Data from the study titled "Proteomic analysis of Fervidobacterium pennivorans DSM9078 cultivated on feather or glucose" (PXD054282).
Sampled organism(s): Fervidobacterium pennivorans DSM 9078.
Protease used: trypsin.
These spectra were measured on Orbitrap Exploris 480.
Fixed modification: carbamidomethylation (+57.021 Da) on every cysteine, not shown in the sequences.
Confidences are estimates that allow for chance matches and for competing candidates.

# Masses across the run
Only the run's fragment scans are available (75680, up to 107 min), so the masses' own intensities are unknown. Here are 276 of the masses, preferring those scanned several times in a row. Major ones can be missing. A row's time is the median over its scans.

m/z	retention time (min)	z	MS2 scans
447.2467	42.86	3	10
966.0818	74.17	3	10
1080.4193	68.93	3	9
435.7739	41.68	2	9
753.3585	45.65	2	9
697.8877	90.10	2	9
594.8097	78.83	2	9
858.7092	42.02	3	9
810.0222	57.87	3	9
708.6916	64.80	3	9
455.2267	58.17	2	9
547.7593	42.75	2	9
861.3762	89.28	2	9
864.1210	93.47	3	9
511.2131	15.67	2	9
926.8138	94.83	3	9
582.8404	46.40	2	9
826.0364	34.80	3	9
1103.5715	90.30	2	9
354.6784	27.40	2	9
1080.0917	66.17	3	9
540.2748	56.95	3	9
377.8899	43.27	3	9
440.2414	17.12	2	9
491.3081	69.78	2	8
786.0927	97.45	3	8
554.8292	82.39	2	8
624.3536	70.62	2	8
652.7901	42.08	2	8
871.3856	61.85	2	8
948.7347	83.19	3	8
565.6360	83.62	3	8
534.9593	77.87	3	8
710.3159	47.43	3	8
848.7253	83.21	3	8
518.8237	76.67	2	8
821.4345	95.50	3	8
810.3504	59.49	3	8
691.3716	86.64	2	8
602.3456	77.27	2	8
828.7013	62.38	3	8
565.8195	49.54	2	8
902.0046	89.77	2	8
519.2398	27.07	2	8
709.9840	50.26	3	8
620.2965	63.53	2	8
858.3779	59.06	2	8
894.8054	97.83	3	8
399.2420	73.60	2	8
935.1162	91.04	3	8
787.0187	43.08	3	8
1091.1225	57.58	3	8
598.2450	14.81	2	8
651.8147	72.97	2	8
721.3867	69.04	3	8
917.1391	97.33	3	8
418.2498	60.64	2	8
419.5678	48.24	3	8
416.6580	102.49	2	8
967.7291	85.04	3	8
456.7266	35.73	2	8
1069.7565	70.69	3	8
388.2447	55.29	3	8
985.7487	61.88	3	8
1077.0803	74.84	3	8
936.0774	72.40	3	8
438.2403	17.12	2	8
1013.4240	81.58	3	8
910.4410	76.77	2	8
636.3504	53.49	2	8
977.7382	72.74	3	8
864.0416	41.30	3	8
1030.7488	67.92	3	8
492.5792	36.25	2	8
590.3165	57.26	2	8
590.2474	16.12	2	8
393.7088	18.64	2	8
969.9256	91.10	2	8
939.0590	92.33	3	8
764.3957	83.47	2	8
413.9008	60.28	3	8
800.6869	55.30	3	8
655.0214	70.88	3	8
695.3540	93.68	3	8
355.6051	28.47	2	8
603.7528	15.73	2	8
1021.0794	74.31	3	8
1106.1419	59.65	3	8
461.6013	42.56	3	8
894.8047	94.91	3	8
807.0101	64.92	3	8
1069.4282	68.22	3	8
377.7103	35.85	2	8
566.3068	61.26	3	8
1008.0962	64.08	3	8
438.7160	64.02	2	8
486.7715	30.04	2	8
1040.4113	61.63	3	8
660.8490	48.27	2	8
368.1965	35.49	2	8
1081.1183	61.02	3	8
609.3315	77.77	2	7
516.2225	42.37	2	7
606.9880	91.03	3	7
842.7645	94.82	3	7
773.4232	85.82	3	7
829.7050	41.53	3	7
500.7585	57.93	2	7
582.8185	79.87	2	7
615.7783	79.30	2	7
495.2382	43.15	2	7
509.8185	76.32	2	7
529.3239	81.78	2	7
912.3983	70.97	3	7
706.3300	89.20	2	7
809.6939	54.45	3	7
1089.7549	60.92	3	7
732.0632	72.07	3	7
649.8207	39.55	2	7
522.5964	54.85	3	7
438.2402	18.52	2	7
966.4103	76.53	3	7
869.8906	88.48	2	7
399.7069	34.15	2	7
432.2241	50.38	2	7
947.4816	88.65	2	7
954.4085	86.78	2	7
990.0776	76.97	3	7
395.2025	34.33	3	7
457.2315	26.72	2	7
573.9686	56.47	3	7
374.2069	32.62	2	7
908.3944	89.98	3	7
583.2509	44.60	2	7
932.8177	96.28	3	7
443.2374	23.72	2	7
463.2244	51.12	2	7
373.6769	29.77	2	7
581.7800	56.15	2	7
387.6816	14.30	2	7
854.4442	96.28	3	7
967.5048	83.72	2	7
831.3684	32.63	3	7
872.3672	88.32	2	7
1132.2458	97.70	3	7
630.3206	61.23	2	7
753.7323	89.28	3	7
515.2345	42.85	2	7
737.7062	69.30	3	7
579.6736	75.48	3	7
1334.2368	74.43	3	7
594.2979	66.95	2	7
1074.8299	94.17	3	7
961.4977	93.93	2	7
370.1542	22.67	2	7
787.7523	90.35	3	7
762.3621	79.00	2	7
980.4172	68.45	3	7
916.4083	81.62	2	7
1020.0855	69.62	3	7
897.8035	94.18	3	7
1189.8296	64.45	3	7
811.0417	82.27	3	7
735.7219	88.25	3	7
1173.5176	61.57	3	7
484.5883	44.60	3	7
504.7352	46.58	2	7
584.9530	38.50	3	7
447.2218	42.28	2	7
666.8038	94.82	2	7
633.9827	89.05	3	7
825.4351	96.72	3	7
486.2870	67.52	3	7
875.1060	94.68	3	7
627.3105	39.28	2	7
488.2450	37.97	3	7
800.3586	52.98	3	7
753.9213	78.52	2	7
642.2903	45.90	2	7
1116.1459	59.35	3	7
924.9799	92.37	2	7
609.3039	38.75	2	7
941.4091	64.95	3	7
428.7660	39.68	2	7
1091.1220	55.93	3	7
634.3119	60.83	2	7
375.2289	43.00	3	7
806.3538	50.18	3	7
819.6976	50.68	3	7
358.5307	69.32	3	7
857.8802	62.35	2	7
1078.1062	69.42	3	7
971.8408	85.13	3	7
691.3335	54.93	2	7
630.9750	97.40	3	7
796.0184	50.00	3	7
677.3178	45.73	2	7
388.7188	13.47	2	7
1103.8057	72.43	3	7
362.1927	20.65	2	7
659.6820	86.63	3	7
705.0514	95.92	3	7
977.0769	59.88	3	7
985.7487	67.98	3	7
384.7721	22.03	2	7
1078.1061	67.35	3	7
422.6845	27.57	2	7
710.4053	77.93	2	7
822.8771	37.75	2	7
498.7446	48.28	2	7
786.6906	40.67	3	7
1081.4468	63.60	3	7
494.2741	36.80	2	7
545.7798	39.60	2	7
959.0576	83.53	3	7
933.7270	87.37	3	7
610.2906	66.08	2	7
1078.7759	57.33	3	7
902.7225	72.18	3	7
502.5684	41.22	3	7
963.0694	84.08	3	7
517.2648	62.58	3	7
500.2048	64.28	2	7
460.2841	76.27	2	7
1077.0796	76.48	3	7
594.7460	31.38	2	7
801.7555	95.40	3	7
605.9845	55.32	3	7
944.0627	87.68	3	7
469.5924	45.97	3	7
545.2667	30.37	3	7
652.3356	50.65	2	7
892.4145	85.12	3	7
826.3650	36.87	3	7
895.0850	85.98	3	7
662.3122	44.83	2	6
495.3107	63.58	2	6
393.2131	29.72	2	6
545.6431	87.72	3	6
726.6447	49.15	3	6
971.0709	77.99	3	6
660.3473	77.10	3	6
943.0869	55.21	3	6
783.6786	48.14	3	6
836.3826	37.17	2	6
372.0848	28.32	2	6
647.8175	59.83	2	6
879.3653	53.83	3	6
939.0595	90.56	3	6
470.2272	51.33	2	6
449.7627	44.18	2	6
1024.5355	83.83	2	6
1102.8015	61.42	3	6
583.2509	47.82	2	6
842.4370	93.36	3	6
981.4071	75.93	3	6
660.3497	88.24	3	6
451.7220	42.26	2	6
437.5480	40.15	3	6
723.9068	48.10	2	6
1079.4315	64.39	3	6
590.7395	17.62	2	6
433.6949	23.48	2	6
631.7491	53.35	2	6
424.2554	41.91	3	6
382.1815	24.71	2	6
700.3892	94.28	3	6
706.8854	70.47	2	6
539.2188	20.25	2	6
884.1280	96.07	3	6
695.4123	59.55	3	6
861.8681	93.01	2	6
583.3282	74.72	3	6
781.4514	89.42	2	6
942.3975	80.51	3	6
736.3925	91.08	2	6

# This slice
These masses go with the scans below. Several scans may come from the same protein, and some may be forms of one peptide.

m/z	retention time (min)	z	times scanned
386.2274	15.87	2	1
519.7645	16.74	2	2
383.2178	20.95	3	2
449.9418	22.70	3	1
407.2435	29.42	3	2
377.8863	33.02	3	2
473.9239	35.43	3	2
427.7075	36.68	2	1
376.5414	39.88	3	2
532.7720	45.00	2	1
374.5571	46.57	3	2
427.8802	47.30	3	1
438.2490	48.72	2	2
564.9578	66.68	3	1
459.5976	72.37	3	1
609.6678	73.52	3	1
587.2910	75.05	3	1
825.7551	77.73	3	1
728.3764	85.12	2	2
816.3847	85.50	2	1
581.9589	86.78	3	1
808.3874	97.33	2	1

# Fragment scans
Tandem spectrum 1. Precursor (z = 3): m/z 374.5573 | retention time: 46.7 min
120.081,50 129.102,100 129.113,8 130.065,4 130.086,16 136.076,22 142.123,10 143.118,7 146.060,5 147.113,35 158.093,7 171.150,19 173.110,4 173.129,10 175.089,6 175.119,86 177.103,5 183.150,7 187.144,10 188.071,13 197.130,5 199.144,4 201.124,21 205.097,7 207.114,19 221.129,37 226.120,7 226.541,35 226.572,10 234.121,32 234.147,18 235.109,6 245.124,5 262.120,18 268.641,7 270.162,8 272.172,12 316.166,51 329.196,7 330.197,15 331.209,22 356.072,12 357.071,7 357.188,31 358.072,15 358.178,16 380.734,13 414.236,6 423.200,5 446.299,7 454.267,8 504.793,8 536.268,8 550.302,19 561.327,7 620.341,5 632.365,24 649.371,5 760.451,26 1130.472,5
Annotation:
mz,ion
147.11,y1
234.15,y2
446.30,y4
561.33,y5
632.37,y6
380.73,y7²⁺
454.27,y8²⁺
504.79,y9²⁺
129.10,y1-H2O
130.09,y1-NH3
197.13,b2-H2O
272.17,b5-H2O²⁺
187.14,a2
414.24,int KADV
120.08,imm. F
Interpretation: ITFKADVLSK
Conf.: secure

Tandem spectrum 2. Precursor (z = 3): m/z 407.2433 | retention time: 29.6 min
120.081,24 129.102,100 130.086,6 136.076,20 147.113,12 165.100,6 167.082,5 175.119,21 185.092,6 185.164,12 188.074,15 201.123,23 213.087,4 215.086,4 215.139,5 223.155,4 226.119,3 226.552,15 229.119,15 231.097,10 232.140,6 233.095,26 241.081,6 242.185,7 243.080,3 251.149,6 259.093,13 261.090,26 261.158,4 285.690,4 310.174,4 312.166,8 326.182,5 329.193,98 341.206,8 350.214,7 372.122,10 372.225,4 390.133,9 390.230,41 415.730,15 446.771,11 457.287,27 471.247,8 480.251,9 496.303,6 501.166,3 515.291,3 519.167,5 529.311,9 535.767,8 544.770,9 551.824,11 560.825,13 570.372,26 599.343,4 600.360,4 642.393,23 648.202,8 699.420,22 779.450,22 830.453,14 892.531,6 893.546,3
Annotation:
mz,ion
147.11,y1
529.31,y4
642.39,y5
779.45,y6
390.23,y6²⁺
892.53,y7
446.77,y7²⁺
496.30,y8²⁺
560.83,y9²⁺
229.12,b2
129.10,y1-H2O
130.09,y1-NH3
551.82,y9-H2O²⁺
310.17,b3-H2O
201.12,a2
Interpretation: VEVIHLERPK
Conf.: secure
Apparently also in the isolation window: MEEMELKPGR (3+), giving y1 175.12, y2 232.14, b2 261.09, y3 329.19, b3 390.13, y4 457.29, y5 570.37, y7 830.45

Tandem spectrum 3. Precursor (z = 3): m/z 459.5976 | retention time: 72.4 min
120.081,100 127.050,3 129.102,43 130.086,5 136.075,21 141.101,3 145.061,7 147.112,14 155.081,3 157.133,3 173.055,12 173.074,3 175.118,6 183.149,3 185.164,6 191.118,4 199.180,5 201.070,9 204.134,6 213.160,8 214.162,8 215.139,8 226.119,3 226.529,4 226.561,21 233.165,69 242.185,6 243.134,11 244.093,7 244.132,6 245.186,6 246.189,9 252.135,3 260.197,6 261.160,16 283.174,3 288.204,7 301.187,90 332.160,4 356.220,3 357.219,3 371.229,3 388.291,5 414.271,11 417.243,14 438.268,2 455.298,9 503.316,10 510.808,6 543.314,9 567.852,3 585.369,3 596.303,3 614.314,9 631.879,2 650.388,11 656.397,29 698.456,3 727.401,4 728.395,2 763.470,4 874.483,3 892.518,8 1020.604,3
Annotation:
mz,ion
147.11,y1
260.20,y2
388.29,y3
503.32,y4
650.39,y5
763.47,y6
892.52,y7
1020.60,y8
510.81,y8²⁺
173.06,b2
244.09,b3
614.31,b6
727.40,b7
129.10,y1-H2O
130.09,y1-NH3
242.19,y2-H2O
596.30,b6-H2O
145.06,a2
371.23,int LKE
120.08,imm. F
Interpretation: DGALKEIFDKLK
Conf.: secure

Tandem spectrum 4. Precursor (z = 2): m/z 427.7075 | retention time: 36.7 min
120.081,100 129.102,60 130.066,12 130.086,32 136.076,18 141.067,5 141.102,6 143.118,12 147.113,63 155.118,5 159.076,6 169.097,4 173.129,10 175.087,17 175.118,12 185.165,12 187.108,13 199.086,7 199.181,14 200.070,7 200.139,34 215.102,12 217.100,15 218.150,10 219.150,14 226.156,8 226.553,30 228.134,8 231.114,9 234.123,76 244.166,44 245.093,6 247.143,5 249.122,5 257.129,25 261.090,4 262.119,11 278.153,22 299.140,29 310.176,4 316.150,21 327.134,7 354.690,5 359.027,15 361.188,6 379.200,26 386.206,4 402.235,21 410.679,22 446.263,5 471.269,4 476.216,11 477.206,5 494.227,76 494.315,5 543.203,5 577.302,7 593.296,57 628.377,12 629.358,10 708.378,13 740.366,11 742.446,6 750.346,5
Annotation:
mz,ion
147.11,y1
278.15,y2
379.20,y3
494.23,y4
593.30,y5
740.37,y6
262.12,b2
361.19,b3
476.22,b4
129.10,y1-H2O
130.09,y1-NH3
477.21,y4-NH3
245.09,b2-NH3
234.12,a2
187.11,int VD-CO
215.10,int VD
219.15,int FV-CO
247.14,int FV
316.15,int VDT
120.08,imm. F
Interpretation: NFVDTMK
Conf.: secure

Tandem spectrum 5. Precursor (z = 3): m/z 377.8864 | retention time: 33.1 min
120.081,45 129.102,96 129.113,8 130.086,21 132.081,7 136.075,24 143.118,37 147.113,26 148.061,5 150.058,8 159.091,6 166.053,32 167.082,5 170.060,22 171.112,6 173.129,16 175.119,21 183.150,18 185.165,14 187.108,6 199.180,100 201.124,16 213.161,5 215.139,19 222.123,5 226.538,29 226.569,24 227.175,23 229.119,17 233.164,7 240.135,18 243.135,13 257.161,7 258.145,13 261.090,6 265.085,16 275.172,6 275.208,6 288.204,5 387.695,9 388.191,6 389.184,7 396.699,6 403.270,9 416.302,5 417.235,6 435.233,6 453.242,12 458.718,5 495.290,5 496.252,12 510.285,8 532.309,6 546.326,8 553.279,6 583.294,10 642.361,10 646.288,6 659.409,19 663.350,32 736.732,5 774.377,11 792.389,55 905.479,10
Annotation:
mz,ion
147.11,y1
275.17,y2
403.27,y3
532.31,y4
663.35,y5
792.39,y6
396.70,y6²⁺
905.48,y7
453.24,y7²⁺
227.18,b2
129.10,y1-H2O
130.09,y1-NH3
257.16,y2-H2O
258.15,y2-NH3
774.38,y6-H2O
387.70,y6-H2O²⁺
388.19,y6-NH3²⁺
199.18,a2
389.18,int MEK
Interpretation: ILIEMEKQK
Conf.: secure

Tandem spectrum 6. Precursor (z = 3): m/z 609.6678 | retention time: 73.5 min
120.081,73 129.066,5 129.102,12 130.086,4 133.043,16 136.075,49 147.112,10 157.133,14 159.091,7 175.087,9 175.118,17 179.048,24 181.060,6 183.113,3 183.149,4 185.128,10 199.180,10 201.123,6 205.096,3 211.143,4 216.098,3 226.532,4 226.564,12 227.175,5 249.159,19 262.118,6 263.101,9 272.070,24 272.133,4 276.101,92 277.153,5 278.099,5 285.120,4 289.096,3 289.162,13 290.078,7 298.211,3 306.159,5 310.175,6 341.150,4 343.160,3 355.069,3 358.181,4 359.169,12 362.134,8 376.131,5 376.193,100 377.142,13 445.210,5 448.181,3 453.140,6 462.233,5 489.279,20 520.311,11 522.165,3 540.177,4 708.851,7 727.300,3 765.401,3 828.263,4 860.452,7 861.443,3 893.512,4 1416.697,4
Annotation:
mz,ion
147.11,y1
893.51,y7
1416.70,y12
708.85,y12²⁺
765.40,y13²⁺
185.13,b2
298.21,b3
129.10,y1-H2O
130.09,y1-NH3
157.13,a2
120.08,imm. F
136.08,imm. Y
Interpretation: ALIISDSSFIDKNYIK
Conf.: probable

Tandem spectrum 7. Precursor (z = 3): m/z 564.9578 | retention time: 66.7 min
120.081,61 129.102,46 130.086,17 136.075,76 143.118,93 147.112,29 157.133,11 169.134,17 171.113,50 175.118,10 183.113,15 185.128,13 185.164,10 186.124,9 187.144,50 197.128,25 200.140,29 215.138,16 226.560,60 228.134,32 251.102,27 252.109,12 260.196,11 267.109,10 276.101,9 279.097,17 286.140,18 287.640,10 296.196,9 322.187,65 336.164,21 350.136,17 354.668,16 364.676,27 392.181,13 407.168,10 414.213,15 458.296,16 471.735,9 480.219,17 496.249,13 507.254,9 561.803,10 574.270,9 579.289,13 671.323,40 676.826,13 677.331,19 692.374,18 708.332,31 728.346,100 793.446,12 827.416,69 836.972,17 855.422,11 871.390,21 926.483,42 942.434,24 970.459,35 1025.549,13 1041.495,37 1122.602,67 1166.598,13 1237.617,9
Annotation:
mz,ion
147.11,y1
260.20,y2
458.30,y4
793.45,y7
676.83,y12²⁺
228.13,b2
129.10,y1-H2O
130.09,y1-NH3
708.33,b13-H2O²⁺
200.14,a2
286.14,int IGD
120.08,imm. F
136.08,imm. Y
677.33,y12²⁺ iso1
Interpretation: INIGDYSHTSFPTIK
Conf.: probable

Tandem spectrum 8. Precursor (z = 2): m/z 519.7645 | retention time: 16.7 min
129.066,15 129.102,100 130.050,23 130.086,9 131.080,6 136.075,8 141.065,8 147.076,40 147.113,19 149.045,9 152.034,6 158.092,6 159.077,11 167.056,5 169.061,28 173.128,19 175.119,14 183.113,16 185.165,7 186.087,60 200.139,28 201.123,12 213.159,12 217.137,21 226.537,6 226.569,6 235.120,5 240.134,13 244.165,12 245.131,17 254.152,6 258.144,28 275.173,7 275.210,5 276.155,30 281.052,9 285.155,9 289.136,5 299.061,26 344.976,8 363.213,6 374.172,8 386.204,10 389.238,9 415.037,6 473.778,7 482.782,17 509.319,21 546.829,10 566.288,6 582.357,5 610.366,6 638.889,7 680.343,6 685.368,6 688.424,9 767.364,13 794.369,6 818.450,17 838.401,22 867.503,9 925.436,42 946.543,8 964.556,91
Annotation:
mz,ion
147.11,y1
275.17,y2
566.29,y4
680.34,y5
767.36,y6
838.40,y7
925.44,y8
201.12,b2
129.10,y1-H2O
130.09,y1-NH3
258.14,y2-NH3
386.20,y3-NH3
183.11,b2-H2O
254.15,b3-H2O
173.13,a2
244.17,a3
136.08,imm. Y
Interpretation: ISASNYQQK
Conf.: secure

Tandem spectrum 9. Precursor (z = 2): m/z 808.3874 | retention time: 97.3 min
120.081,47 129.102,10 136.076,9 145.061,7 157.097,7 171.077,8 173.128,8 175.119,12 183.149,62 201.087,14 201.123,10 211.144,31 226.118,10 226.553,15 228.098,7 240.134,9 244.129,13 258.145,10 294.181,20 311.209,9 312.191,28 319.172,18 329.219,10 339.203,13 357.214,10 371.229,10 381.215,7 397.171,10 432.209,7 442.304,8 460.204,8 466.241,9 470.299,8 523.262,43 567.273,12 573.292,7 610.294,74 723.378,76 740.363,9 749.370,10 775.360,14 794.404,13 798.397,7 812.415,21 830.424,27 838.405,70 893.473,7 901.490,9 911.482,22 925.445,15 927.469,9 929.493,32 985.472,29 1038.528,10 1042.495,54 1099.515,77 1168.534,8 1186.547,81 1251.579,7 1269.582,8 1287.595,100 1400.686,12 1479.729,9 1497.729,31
Annotation:
mz,ion
567.27,y5
794.40,y7
925.45,y8
1038.53,y9
201.09,b2
129.10,y1-H2O
258.15,y2-H2O
397.17,b4-H2O
120.08,imm. F
136.08,imm. Y
Interpretation: EAVDYLMQVFGSEK
Conf.: probable

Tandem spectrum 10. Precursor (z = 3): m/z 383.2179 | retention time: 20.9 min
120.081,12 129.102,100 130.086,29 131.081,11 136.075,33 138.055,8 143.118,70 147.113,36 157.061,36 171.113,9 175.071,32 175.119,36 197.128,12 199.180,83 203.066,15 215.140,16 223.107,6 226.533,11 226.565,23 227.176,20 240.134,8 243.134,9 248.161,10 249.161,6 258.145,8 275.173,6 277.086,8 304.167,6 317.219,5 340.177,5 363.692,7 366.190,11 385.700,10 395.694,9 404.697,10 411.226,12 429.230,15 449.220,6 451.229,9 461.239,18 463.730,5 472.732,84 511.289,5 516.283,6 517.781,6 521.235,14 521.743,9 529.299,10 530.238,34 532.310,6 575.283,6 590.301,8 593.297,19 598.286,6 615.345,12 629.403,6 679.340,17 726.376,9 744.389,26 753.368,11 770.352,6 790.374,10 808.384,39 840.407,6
Compared with scan 5, the neutral mass is about 15.99 Da heavier. The peaks in common include that scan's b2, y1, y2 and y4. Moved by the same mass, divided by the ion's charge: scan 5's y5 to 679.34, y6 to 808.38, y6²⁺ to 404.70, y7²⁺ to 461.24.
Annotation:
mz,ion
147.11,y1
275.17,y2
532.31,y4
679.34,y5
340.18,y5²⁺
808.38,y6
404.70,y6²⁺
461.24,y7²⁺
517.78,y8²⁺
227.18,b2
129.10,y1-H2O
130.09,y1-NH3
258.15,y2-NH3
615.35,y5-CH4SO
744.39,y6-CH4SO
790.37,y6-H2O
395.69,y6-H2O²⁺
199.18,a2
Interpretation: ILIEM[+15.9949]EKQK
Conf.: secure

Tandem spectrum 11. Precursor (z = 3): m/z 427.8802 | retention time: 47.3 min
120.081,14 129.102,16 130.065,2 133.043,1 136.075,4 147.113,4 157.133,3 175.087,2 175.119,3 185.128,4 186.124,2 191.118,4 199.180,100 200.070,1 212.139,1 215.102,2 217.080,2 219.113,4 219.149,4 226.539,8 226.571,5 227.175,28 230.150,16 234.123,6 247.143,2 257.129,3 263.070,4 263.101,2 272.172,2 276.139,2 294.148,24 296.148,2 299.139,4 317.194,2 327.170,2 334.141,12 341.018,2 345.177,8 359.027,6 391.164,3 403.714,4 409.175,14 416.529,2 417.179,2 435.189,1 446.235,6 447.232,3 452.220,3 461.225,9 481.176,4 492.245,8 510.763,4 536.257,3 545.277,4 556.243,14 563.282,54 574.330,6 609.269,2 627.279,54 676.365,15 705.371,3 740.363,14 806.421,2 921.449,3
Relative to scan 4, the neutral mass is about 427.22 Da heavier. Moved by the same mass: scan 4's y1 to 574.33 (y5 here), y2 to 705.37 (y6 here), y3 to 806.42 (y7 here), y4 to 921.45 (y8 here).
Annotation:
mz,ion
175.12,y1
317.19,y3
446.24,y4
574.33,y5
705.37,y6
806.42,y7
403.71,y7²⁺
921.45,y8
461.23,y8²⁺
510.76,y9²⁺
452.22,y8-H2O²⁺
234.12,a2
120.08,imm. F
Interpretation: NFVDTMKEAAR
Conf.: probable
Apparently also in the isolation window: LLAFDM[+15.9949]K (2+), giving y1 147.11, b2 227.18, y2 294.15, y3 409.18, y4 556.24, y5 627.28, y6 740.36

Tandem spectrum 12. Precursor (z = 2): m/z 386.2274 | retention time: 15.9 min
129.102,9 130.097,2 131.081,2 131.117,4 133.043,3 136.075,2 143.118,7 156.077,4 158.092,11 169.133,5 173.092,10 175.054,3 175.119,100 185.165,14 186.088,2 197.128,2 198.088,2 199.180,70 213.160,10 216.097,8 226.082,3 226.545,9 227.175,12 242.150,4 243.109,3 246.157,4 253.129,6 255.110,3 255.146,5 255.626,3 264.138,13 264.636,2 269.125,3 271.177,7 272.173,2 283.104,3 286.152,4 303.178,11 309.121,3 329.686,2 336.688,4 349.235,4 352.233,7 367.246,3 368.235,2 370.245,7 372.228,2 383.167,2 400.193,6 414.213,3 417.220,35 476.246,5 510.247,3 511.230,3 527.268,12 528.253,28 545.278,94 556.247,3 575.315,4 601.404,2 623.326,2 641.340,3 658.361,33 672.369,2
Annotation:
mz,ion
175.12,y1
246.16,y2
303.18,y3
417.22,y4
545.28,y5
658.36,y6
329.69,y6²⁺
227.18,b2
158.09,y1-NH3
286.15,y3-NH3
400.19,y4-NH3
528.25,y5-NH3
641.34,y6-NH3
199.18,a2
242.15,int LQ
243.11,int QN
Interpretation: LLQNGAR
Conf.: secure

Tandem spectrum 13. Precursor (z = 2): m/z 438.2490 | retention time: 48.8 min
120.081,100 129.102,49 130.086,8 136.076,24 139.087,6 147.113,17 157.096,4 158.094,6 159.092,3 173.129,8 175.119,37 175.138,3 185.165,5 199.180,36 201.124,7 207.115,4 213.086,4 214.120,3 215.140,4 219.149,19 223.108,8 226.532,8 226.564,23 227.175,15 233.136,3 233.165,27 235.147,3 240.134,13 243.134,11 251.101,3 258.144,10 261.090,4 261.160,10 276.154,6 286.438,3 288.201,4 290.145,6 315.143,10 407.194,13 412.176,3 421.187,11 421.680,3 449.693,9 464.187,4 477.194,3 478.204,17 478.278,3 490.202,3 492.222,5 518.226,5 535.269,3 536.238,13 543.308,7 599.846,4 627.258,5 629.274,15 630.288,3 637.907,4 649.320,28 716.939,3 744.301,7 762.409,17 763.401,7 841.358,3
Against scan 5, this peptide measures about 256.15 Da lighter. The peaks in common include scan 5's b2 and y1. Shifted by that mass: that scan's y4 to 276.15 (y2 here), y5 to 407.19 (y3 here), y6 to 536.24 (y4 here), y7 to 649.32 (y5 here).
Annotation:
mz,ion
147.11,y1
276.15,y2
407.19,y3
536.24,y4
649.32,y5
762.41,y6
227.18,b2
129.10,y1-H2O
130.09,y1-NH3
258.14,y2-H2O
518.23,y4-H2O
199.18,a2
Interpretation: ILIEMEK
Conf.: probable

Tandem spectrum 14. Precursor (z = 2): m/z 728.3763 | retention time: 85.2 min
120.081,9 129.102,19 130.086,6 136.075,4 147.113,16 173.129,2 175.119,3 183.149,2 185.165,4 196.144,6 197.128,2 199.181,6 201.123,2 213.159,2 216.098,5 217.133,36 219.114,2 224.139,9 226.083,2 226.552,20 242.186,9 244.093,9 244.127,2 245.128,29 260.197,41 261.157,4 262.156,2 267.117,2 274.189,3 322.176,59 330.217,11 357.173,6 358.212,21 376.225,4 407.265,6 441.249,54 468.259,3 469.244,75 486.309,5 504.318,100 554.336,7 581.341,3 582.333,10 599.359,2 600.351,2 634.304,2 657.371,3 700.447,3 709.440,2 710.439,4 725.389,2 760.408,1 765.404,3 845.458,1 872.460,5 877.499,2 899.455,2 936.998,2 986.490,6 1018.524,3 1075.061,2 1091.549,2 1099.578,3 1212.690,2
Annotation:
mz,ion
147.11,y1
725.39,y6
872.46,y7
986.49,y8
1099.58,y9
244.09,b2
357.17,b3
129.10,y1-H2O
130.09,y1-NH3
226.08,b2-H2O
216.10,a2
120.08,imm. F
136.08,imm. Y
Interpretation: NELLNFYNTLSK
Conf.: probable

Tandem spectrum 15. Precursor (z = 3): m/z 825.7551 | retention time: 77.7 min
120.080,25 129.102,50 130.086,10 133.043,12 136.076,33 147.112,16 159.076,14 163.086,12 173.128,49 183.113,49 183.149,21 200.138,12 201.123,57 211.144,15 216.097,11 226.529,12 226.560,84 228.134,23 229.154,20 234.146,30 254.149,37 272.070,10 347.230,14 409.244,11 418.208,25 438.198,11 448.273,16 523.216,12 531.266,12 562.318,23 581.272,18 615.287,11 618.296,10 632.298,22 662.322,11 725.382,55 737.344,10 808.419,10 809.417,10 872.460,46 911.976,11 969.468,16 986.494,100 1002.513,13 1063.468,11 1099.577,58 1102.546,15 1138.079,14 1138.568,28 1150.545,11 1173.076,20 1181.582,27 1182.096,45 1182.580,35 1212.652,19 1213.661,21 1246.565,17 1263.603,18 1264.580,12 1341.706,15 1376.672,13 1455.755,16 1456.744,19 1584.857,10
Compared with scan 14, the neutral mass is about 1019.51 Da heavier. The peaks in common include scan 14's y1, y6, y7, y8 and y9. Moved by the same mass: scan 14's b2 to 1263.60 (b11 here), b3 to 1376.67 (b12 here).
Annotation:
mz,ion
147.11,y1
234.15,y2
347.23,y3
448.27,y4
562.32,y5
725.38,y6
872.46,y7
986.49,y8
1099.58,y9
1212.65,y10
1341.71,y11
1455.76,y12
1102.55,y18²⁺
1138.08,y19²⁺
1181.58,y20²⁺
201.12,b2
1263.60,b11
632.30,b11²⁺
1376.67,b12
129.10,y1-H2O
130.09,y1-NH3
969.47,y8-NH3
911.98,y15-NH3²⁺
1173.08,y20-NH3²⁺
183.11,b2-H2O
254.15,b3-H2O
618.30,b6-H2O
1002.51,b9-H2O
1246.57,b11-NH3
173.13,a2
159.08,int SA
200.14,int LN-CO
216.10,int NT
228.13,int LN
120.08,imm. F
136.08,imm. Y
1213.66,y10 iso1
Interpretation: ISASNYQQKNELLNFYNTLSK
Conf.: secure

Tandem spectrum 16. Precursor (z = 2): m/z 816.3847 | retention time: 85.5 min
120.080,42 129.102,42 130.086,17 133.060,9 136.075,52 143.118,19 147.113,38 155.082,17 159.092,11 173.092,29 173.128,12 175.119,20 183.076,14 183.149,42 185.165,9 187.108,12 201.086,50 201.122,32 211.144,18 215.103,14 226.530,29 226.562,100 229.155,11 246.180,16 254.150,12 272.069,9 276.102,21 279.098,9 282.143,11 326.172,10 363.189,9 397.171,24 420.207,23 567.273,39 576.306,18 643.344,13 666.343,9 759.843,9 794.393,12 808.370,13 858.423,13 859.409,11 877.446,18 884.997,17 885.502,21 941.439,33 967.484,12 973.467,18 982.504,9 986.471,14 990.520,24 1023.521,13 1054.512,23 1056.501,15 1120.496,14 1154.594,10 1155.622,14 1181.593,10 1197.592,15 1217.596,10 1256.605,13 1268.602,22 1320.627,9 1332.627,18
Against scan 9, this peptide measures about 15.99 Da heavier. Recurring here: scan 9's b2, y5 and y7. Moved by the same mass: scan 9's y8 to 941.44, y9 to 1054.51.
Annotation:
mz,ion
147.11,y1
363.19,y3
420.21,y4
567.27,y5
666.34,y6
794.39,y7
941.44,y8
1054.51,y9
1217.60,y10
1332.63,y11
201.09,b2
129.10,y1-H2O
130.09,y1-NH3
990.52,y9-CH4SO
183.08,b2-H2O
282.14,b3-H2O
397.17,b4-H2O
173.09,a2
120.08,imm. F
136.08,imm. Y
Interpretation: EAVDYLM[+15.9949]QVFGSEK
Conf.: secure

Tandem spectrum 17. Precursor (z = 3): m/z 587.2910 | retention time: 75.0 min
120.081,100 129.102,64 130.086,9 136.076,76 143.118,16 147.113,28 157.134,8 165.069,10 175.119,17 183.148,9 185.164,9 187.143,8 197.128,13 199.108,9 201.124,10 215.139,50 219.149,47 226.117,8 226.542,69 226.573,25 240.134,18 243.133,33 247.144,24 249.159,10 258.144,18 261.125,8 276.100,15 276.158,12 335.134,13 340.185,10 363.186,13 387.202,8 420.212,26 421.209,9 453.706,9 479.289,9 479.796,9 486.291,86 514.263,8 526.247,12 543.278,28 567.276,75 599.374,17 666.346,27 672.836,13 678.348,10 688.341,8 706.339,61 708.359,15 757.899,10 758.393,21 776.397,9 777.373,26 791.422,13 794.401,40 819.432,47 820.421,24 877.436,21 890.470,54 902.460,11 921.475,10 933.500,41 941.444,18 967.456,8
Compared with scan 16, the neutral mass is about 128.10 Da heavier. The peaks in common include scan 16's y1, y3, y4, y5, y6, y7 and y8.
Annotation:
mz,ion
147.11,y1
276.16,y2
363.19,y3
420.21,y4
567.28,y5
666.35,y6
794.40,y7
941.44,y8
258.14,b2
543.28,b5
706.34,b6
819.43,b7
129.10,y1-H2O
130.09,y1-NH3
776.40,y7-H2O
777.37,y7-NH3
877.44,y8-CH4SO
240.13,b2-H2O
526.25,b5-NH3
688.34,b6-H2O
902.46,b8-CH4SO
678.35,a6
219.15,int VF-CO
247.14,int VF
261.13,int LM[+15.9949]
276.10,int M[+15.9949]Q
120.08,imm. F
136.08,imm. Y
Interpretation: KEAVDYLM[+15.9949]QVFGSEK
Conf.: secure

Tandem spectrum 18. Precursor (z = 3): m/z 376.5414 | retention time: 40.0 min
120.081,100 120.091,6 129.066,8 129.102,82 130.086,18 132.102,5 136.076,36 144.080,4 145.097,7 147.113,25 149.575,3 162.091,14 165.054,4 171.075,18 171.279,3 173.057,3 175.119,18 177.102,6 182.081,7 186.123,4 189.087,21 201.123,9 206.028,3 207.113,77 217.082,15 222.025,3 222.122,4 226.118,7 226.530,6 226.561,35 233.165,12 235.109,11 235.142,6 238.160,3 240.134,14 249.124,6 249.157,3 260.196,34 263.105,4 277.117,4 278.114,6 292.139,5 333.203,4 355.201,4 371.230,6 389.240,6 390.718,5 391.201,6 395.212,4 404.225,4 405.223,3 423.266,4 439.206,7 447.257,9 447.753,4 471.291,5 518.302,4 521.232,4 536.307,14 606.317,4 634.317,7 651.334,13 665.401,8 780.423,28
Annotation:
mz,ion
147.11,y1
260.20,y2
423.27,y3
665.40,y5
333.20,y5²⁺
780.42,y6
390.72,y6²⁺
447.26,y7²⁺
235.11,b2
129.10,y1-H2O
130.09,y1-NH3
207.11,a2
278.11,int NY
391.20,int NYI
120.08,imm. F
136.08,imm. Y
Interpretation: SFIDKNYIK
Conf.: secure

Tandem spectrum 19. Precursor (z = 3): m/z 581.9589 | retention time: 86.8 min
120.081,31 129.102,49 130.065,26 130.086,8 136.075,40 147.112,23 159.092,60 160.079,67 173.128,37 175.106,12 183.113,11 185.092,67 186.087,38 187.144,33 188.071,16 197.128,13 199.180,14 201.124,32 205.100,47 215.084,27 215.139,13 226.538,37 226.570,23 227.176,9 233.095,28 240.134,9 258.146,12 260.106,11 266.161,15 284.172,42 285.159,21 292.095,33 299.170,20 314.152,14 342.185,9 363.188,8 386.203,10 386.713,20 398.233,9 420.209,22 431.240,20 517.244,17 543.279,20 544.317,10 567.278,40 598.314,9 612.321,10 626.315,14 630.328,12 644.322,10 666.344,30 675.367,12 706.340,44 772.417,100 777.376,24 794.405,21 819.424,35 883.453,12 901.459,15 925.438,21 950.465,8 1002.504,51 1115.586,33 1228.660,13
Against scan 17, the neutral mass is about 16.00 Da lighter. The peaks in common include that scan's b6, b7, y1, y3, y4, y5, y6 and y7. Moved by the same mass: scan 17's y8 to 925.44.
Annotation:
mz,ion
147.11,y1
363.19,y3
420.21,y4
567.28,y5
666.34,y6
794.41,y7
925.44,y8
258.15,b2
543.28,b5
706.34,b6
819.42,b7
950.47,b8
129.10,y1-H2O
130.09,y1-NH3
777.38,y7-NH3
240.13,b2-H2O
120.08,imm. F
136.08,imm. Y
Interpretation: KEAVDYLMQVFGSEK
Conf.: secure
Apparently also in the isolation window: MTVGQILTEPMLFHK (3+), giving b2 233.10, y2 284.17, y3 431.24, b5 517.24, b6 630.33, y5 675.37, y6 772.42, y7 901.46, y8 1002.50, y9 1115.59

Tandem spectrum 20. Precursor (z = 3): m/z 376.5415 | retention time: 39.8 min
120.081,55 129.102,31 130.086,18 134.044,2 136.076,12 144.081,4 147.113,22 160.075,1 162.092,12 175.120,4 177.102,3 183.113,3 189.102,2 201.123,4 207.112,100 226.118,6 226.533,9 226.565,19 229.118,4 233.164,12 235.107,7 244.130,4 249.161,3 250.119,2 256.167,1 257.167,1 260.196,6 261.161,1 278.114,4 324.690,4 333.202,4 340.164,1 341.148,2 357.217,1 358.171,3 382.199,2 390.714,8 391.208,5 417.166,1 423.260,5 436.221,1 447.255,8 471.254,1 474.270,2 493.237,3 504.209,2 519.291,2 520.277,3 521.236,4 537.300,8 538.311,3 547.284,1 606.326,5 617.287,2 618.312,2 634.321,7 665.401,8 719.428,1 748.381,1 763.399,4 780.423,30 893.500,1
The same precursor as scan 18 and at about the same time. Recurring here: scan 18's y1, y2, y3, y5, y5²⁺, y6, y6²⁺ and y7²⁺.
Annotation:
mz,ion
147.11,y1
260.20,y2
423.26,y3
537.30,y4
665.40,y5
333.20,y5²⁺
780.42,y6
390.71,y6²⁺
893.50,y7
447.26,y7²⁺
235.11,b2
129.10,y1-H2O
130.09,y1-NH3
519.29,y4-H2O
520.28,y4-NH3
324.69,y5-NH3²⁺
763.40,y6-NH3
382.20,y6-NH3²⁺
207.11,a2
201.12,int ID-CO
229.12,int ID
233.16,int FI-CO
244.13,int DK
250.12,int NY-CO
261.16,int FI
278.11,int NY
358.17,int DKN
471.25,int IDKN
521.24,int DKNY
120.08,imm. F
136.08,imm. Y
Interpretation: SFIDKNYIK
Conf.: secure

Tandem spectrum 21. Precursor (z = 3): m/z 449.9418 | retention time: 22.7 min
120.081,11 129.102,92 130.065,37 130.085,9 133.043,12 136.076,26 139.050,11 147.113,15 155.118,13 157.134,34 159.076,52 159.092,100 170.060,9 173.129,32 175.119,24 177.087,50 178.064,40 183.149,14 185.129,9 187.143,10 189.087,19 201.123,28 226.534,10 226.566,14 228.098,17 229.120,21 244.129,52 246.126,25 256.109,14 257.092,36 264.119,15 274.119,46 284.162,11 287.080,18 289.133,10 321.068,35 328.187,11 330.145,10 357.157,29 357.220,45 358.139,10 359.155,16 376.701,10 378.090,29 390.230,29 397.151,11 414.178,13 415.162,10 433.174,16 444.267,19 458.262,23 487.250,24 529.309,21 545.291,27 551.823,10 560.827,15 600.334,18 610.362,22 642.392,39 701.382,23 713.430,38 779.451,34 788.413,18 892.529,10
Against scan 2, this peptide measures about 128.10 Da heavier. Recurring here: that scan's y1, y4, y5, y6, y6²⁺, y7 and y9²⁺.
Annotation:
mz,ion
147.11,y1
529.31,y4
642.39,y5
779.45,y6
390.23,y6²⁺
892.53,y7
560.83,y9²⁺
610.36,y10²⁺
129.10,y1-H2O
130.09,y1-NH3
551.82,y9-H2O²⁺
444.27,precursor-NH3³⁺
Interpretation: KVEVIHLERPK
Conf.: secure

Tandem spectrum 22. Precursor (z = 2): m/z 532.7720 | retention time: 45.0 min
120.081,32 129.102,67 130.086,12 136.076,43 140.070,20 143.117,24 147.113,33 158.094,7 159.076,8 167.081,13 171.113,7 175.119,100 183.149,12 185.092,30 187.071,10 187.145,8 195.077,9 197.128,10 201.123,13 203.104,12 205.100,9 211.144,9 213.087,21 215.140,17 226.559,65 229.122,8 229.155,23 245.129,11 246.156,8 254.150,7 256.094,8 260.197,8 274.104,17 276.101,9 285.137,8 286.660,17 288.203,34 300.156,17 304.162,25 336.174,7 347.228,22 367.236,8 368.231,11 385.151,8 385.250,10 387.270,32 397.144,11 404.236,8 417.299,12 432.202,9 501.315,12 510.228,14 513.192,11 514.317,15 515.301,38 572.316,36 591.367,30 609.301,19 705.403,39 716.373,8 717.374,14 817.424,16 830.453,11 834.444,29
Annotation:
mz,ion
175.12,y1
288.20,y2
387.27,y3
591.37,y5
705.40,y6
834.44,y7
158.09,y1-NH3
817.42,y7-NH3
213.09,b2-H2O
513.19,b5-H2O
203.10,a2
120.08,imm. F
Interpretation: ETENGFVLR
Conf.: probable

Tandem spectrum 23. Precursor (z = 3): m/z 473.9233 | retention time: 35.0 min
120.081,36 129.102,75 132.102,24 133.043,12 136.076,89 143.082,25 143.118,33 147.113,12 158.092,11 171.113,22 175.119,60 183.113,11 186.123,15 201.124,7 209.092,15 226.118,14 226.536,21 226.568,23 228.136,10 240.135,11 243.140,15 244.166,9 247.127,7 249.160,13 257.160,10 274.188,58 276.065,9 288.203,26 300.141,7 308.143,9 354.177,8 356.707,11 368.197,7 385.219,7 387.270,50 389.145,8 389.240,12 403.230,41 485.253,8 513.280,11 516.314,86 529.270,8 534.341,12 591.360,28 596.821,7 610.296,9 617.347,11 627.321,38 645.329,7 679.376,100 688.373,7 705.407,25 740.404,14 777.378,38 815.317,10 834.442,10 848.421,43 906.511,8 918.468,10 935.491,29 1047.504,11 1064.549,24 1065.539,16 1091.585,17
Compared with scan 22, this peptide measures about 355.22 Da heavier. Recurring here: scan 22's y1, y2, y3, y5, y6 and y7.
Annotation:
mz,ion
175.12,y1
288.20,y2
387.27,y3
534.34,y4
591.36,y5
705.41,y6
834.44,y7
935.49,y8
1064.55,y9
596.82,y10²⁺
228.14,b2
243.14,b4²⁺
158.09,y1-NH3
688.37,y6-NH3
918.47,y8-NH3
1047.50,y9-NH3
645.33,y11-NH3²⁺
120.08,imm. F
Interpretation: INKETENGFVLR
Conf.: secure
Apparently also in the isolation window: VACDILEK (2+), giving y1 147.11, b2 171.11, y3 389.24, y5 617.35, y6 777.38, y7 848.42

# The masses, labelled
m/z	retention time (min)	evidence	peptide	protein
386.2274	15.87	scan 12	LLQNGAR	CRISPR system Cms protein Csm5 (H9UDM4)
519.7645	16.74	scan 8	ISASNYQQK	CRISPR system Cms protein Csm5 (H9UDM4)
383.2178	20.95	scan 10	ILIEM[+15.9949]EKQK	CRISPR system Cms protein Csm5 (H9UDM4)
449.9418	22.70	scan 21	KVEVIHLERPK	CRISPR system Cms protein Csm5 (H9UDM4)
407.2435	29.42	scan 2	VEVIHLERPK	CRISPR system Cms protein Csm5 (H9UDM4)
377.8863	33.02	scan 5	ILIEMEKQK	CRISPR system Cms protein Csm5 (H9UDM4)
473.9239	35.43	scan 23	INKETENGFVLR	CRISPR system Cms protein Csm5 (H9UDM4)
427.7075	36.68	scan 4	NFVDTMK	CRISPR system Cms protein Csm5 (H9UDM4)
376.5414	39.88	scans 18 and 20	SFIDKNYIK	CRISPR system Cms protein Csm5 (H9UDM4)
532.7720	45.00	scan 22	ETENGFVLR	CRISPR system Cms protein Csm5 (H9UDM4)
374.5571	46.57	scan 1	ITFKADVLSK	CRISPR system Cms protein Csm5 (H9UDM4)
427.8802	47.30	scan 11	NFVDTMKEAAR	CRISPR system Cms protein Csm5 (H9UDM4)
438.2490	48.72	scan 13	ILIEMEK	CRISPR system Cms protein Csm5 (H9UDM4)
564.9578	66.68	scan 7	INIGDYSHTSFPTIK	CRISPR system Cms protein Csm5 (H9UDM4)
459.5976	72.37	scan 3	DGALKEIFDKLK	CRISPR system Cms protein Csm5 (H9UDM4)
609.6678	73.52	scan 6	ALIISDSSFIDKNYIK	CRISPR system Cms protein Csm5 (H9UDM4)
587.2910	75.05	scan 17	KEAVDYLM[+15.9949]QVFGSEK	CRISPR system Cms protein Csm5 (H9UDM4)
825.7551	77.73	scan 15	ISASNYQQKNELLNFYNTLSK	CRISPR system Cms protein Csm5 (H9UDM4)
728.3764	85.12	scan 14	NELLNFYNTLSK	CRISPR system Cms protein Csm5 (H9UDM4)
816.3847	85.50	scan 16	EAVDYLM[+15.9949]QVFGSEK	CRISPR system Cms protein Csm5 (H9UDM4)
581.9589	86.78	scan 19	KEAVDYLMQVFGSEK	CRISPR system Cms protein Csm5 (H9UDM4)
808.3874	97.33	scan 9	EAVDYLMQVFGSEK	CRISPR system Cms protein Csm5 (H9UDM4)

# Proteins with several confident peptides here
- Scans 1, 2, 3, 4, 5, 6, 7, 8, 9, 10, 11, 12, 13, 14, 15, 16, 17, 18, 19, 20, 21, 22 and 23: 19 peptides of CRISPR system Cms protein Csm5 (Ferpe_1550, H9UDM4). These scans cover residues 71-97, 176-191, 194-204 and 230-314 of its 381 residues.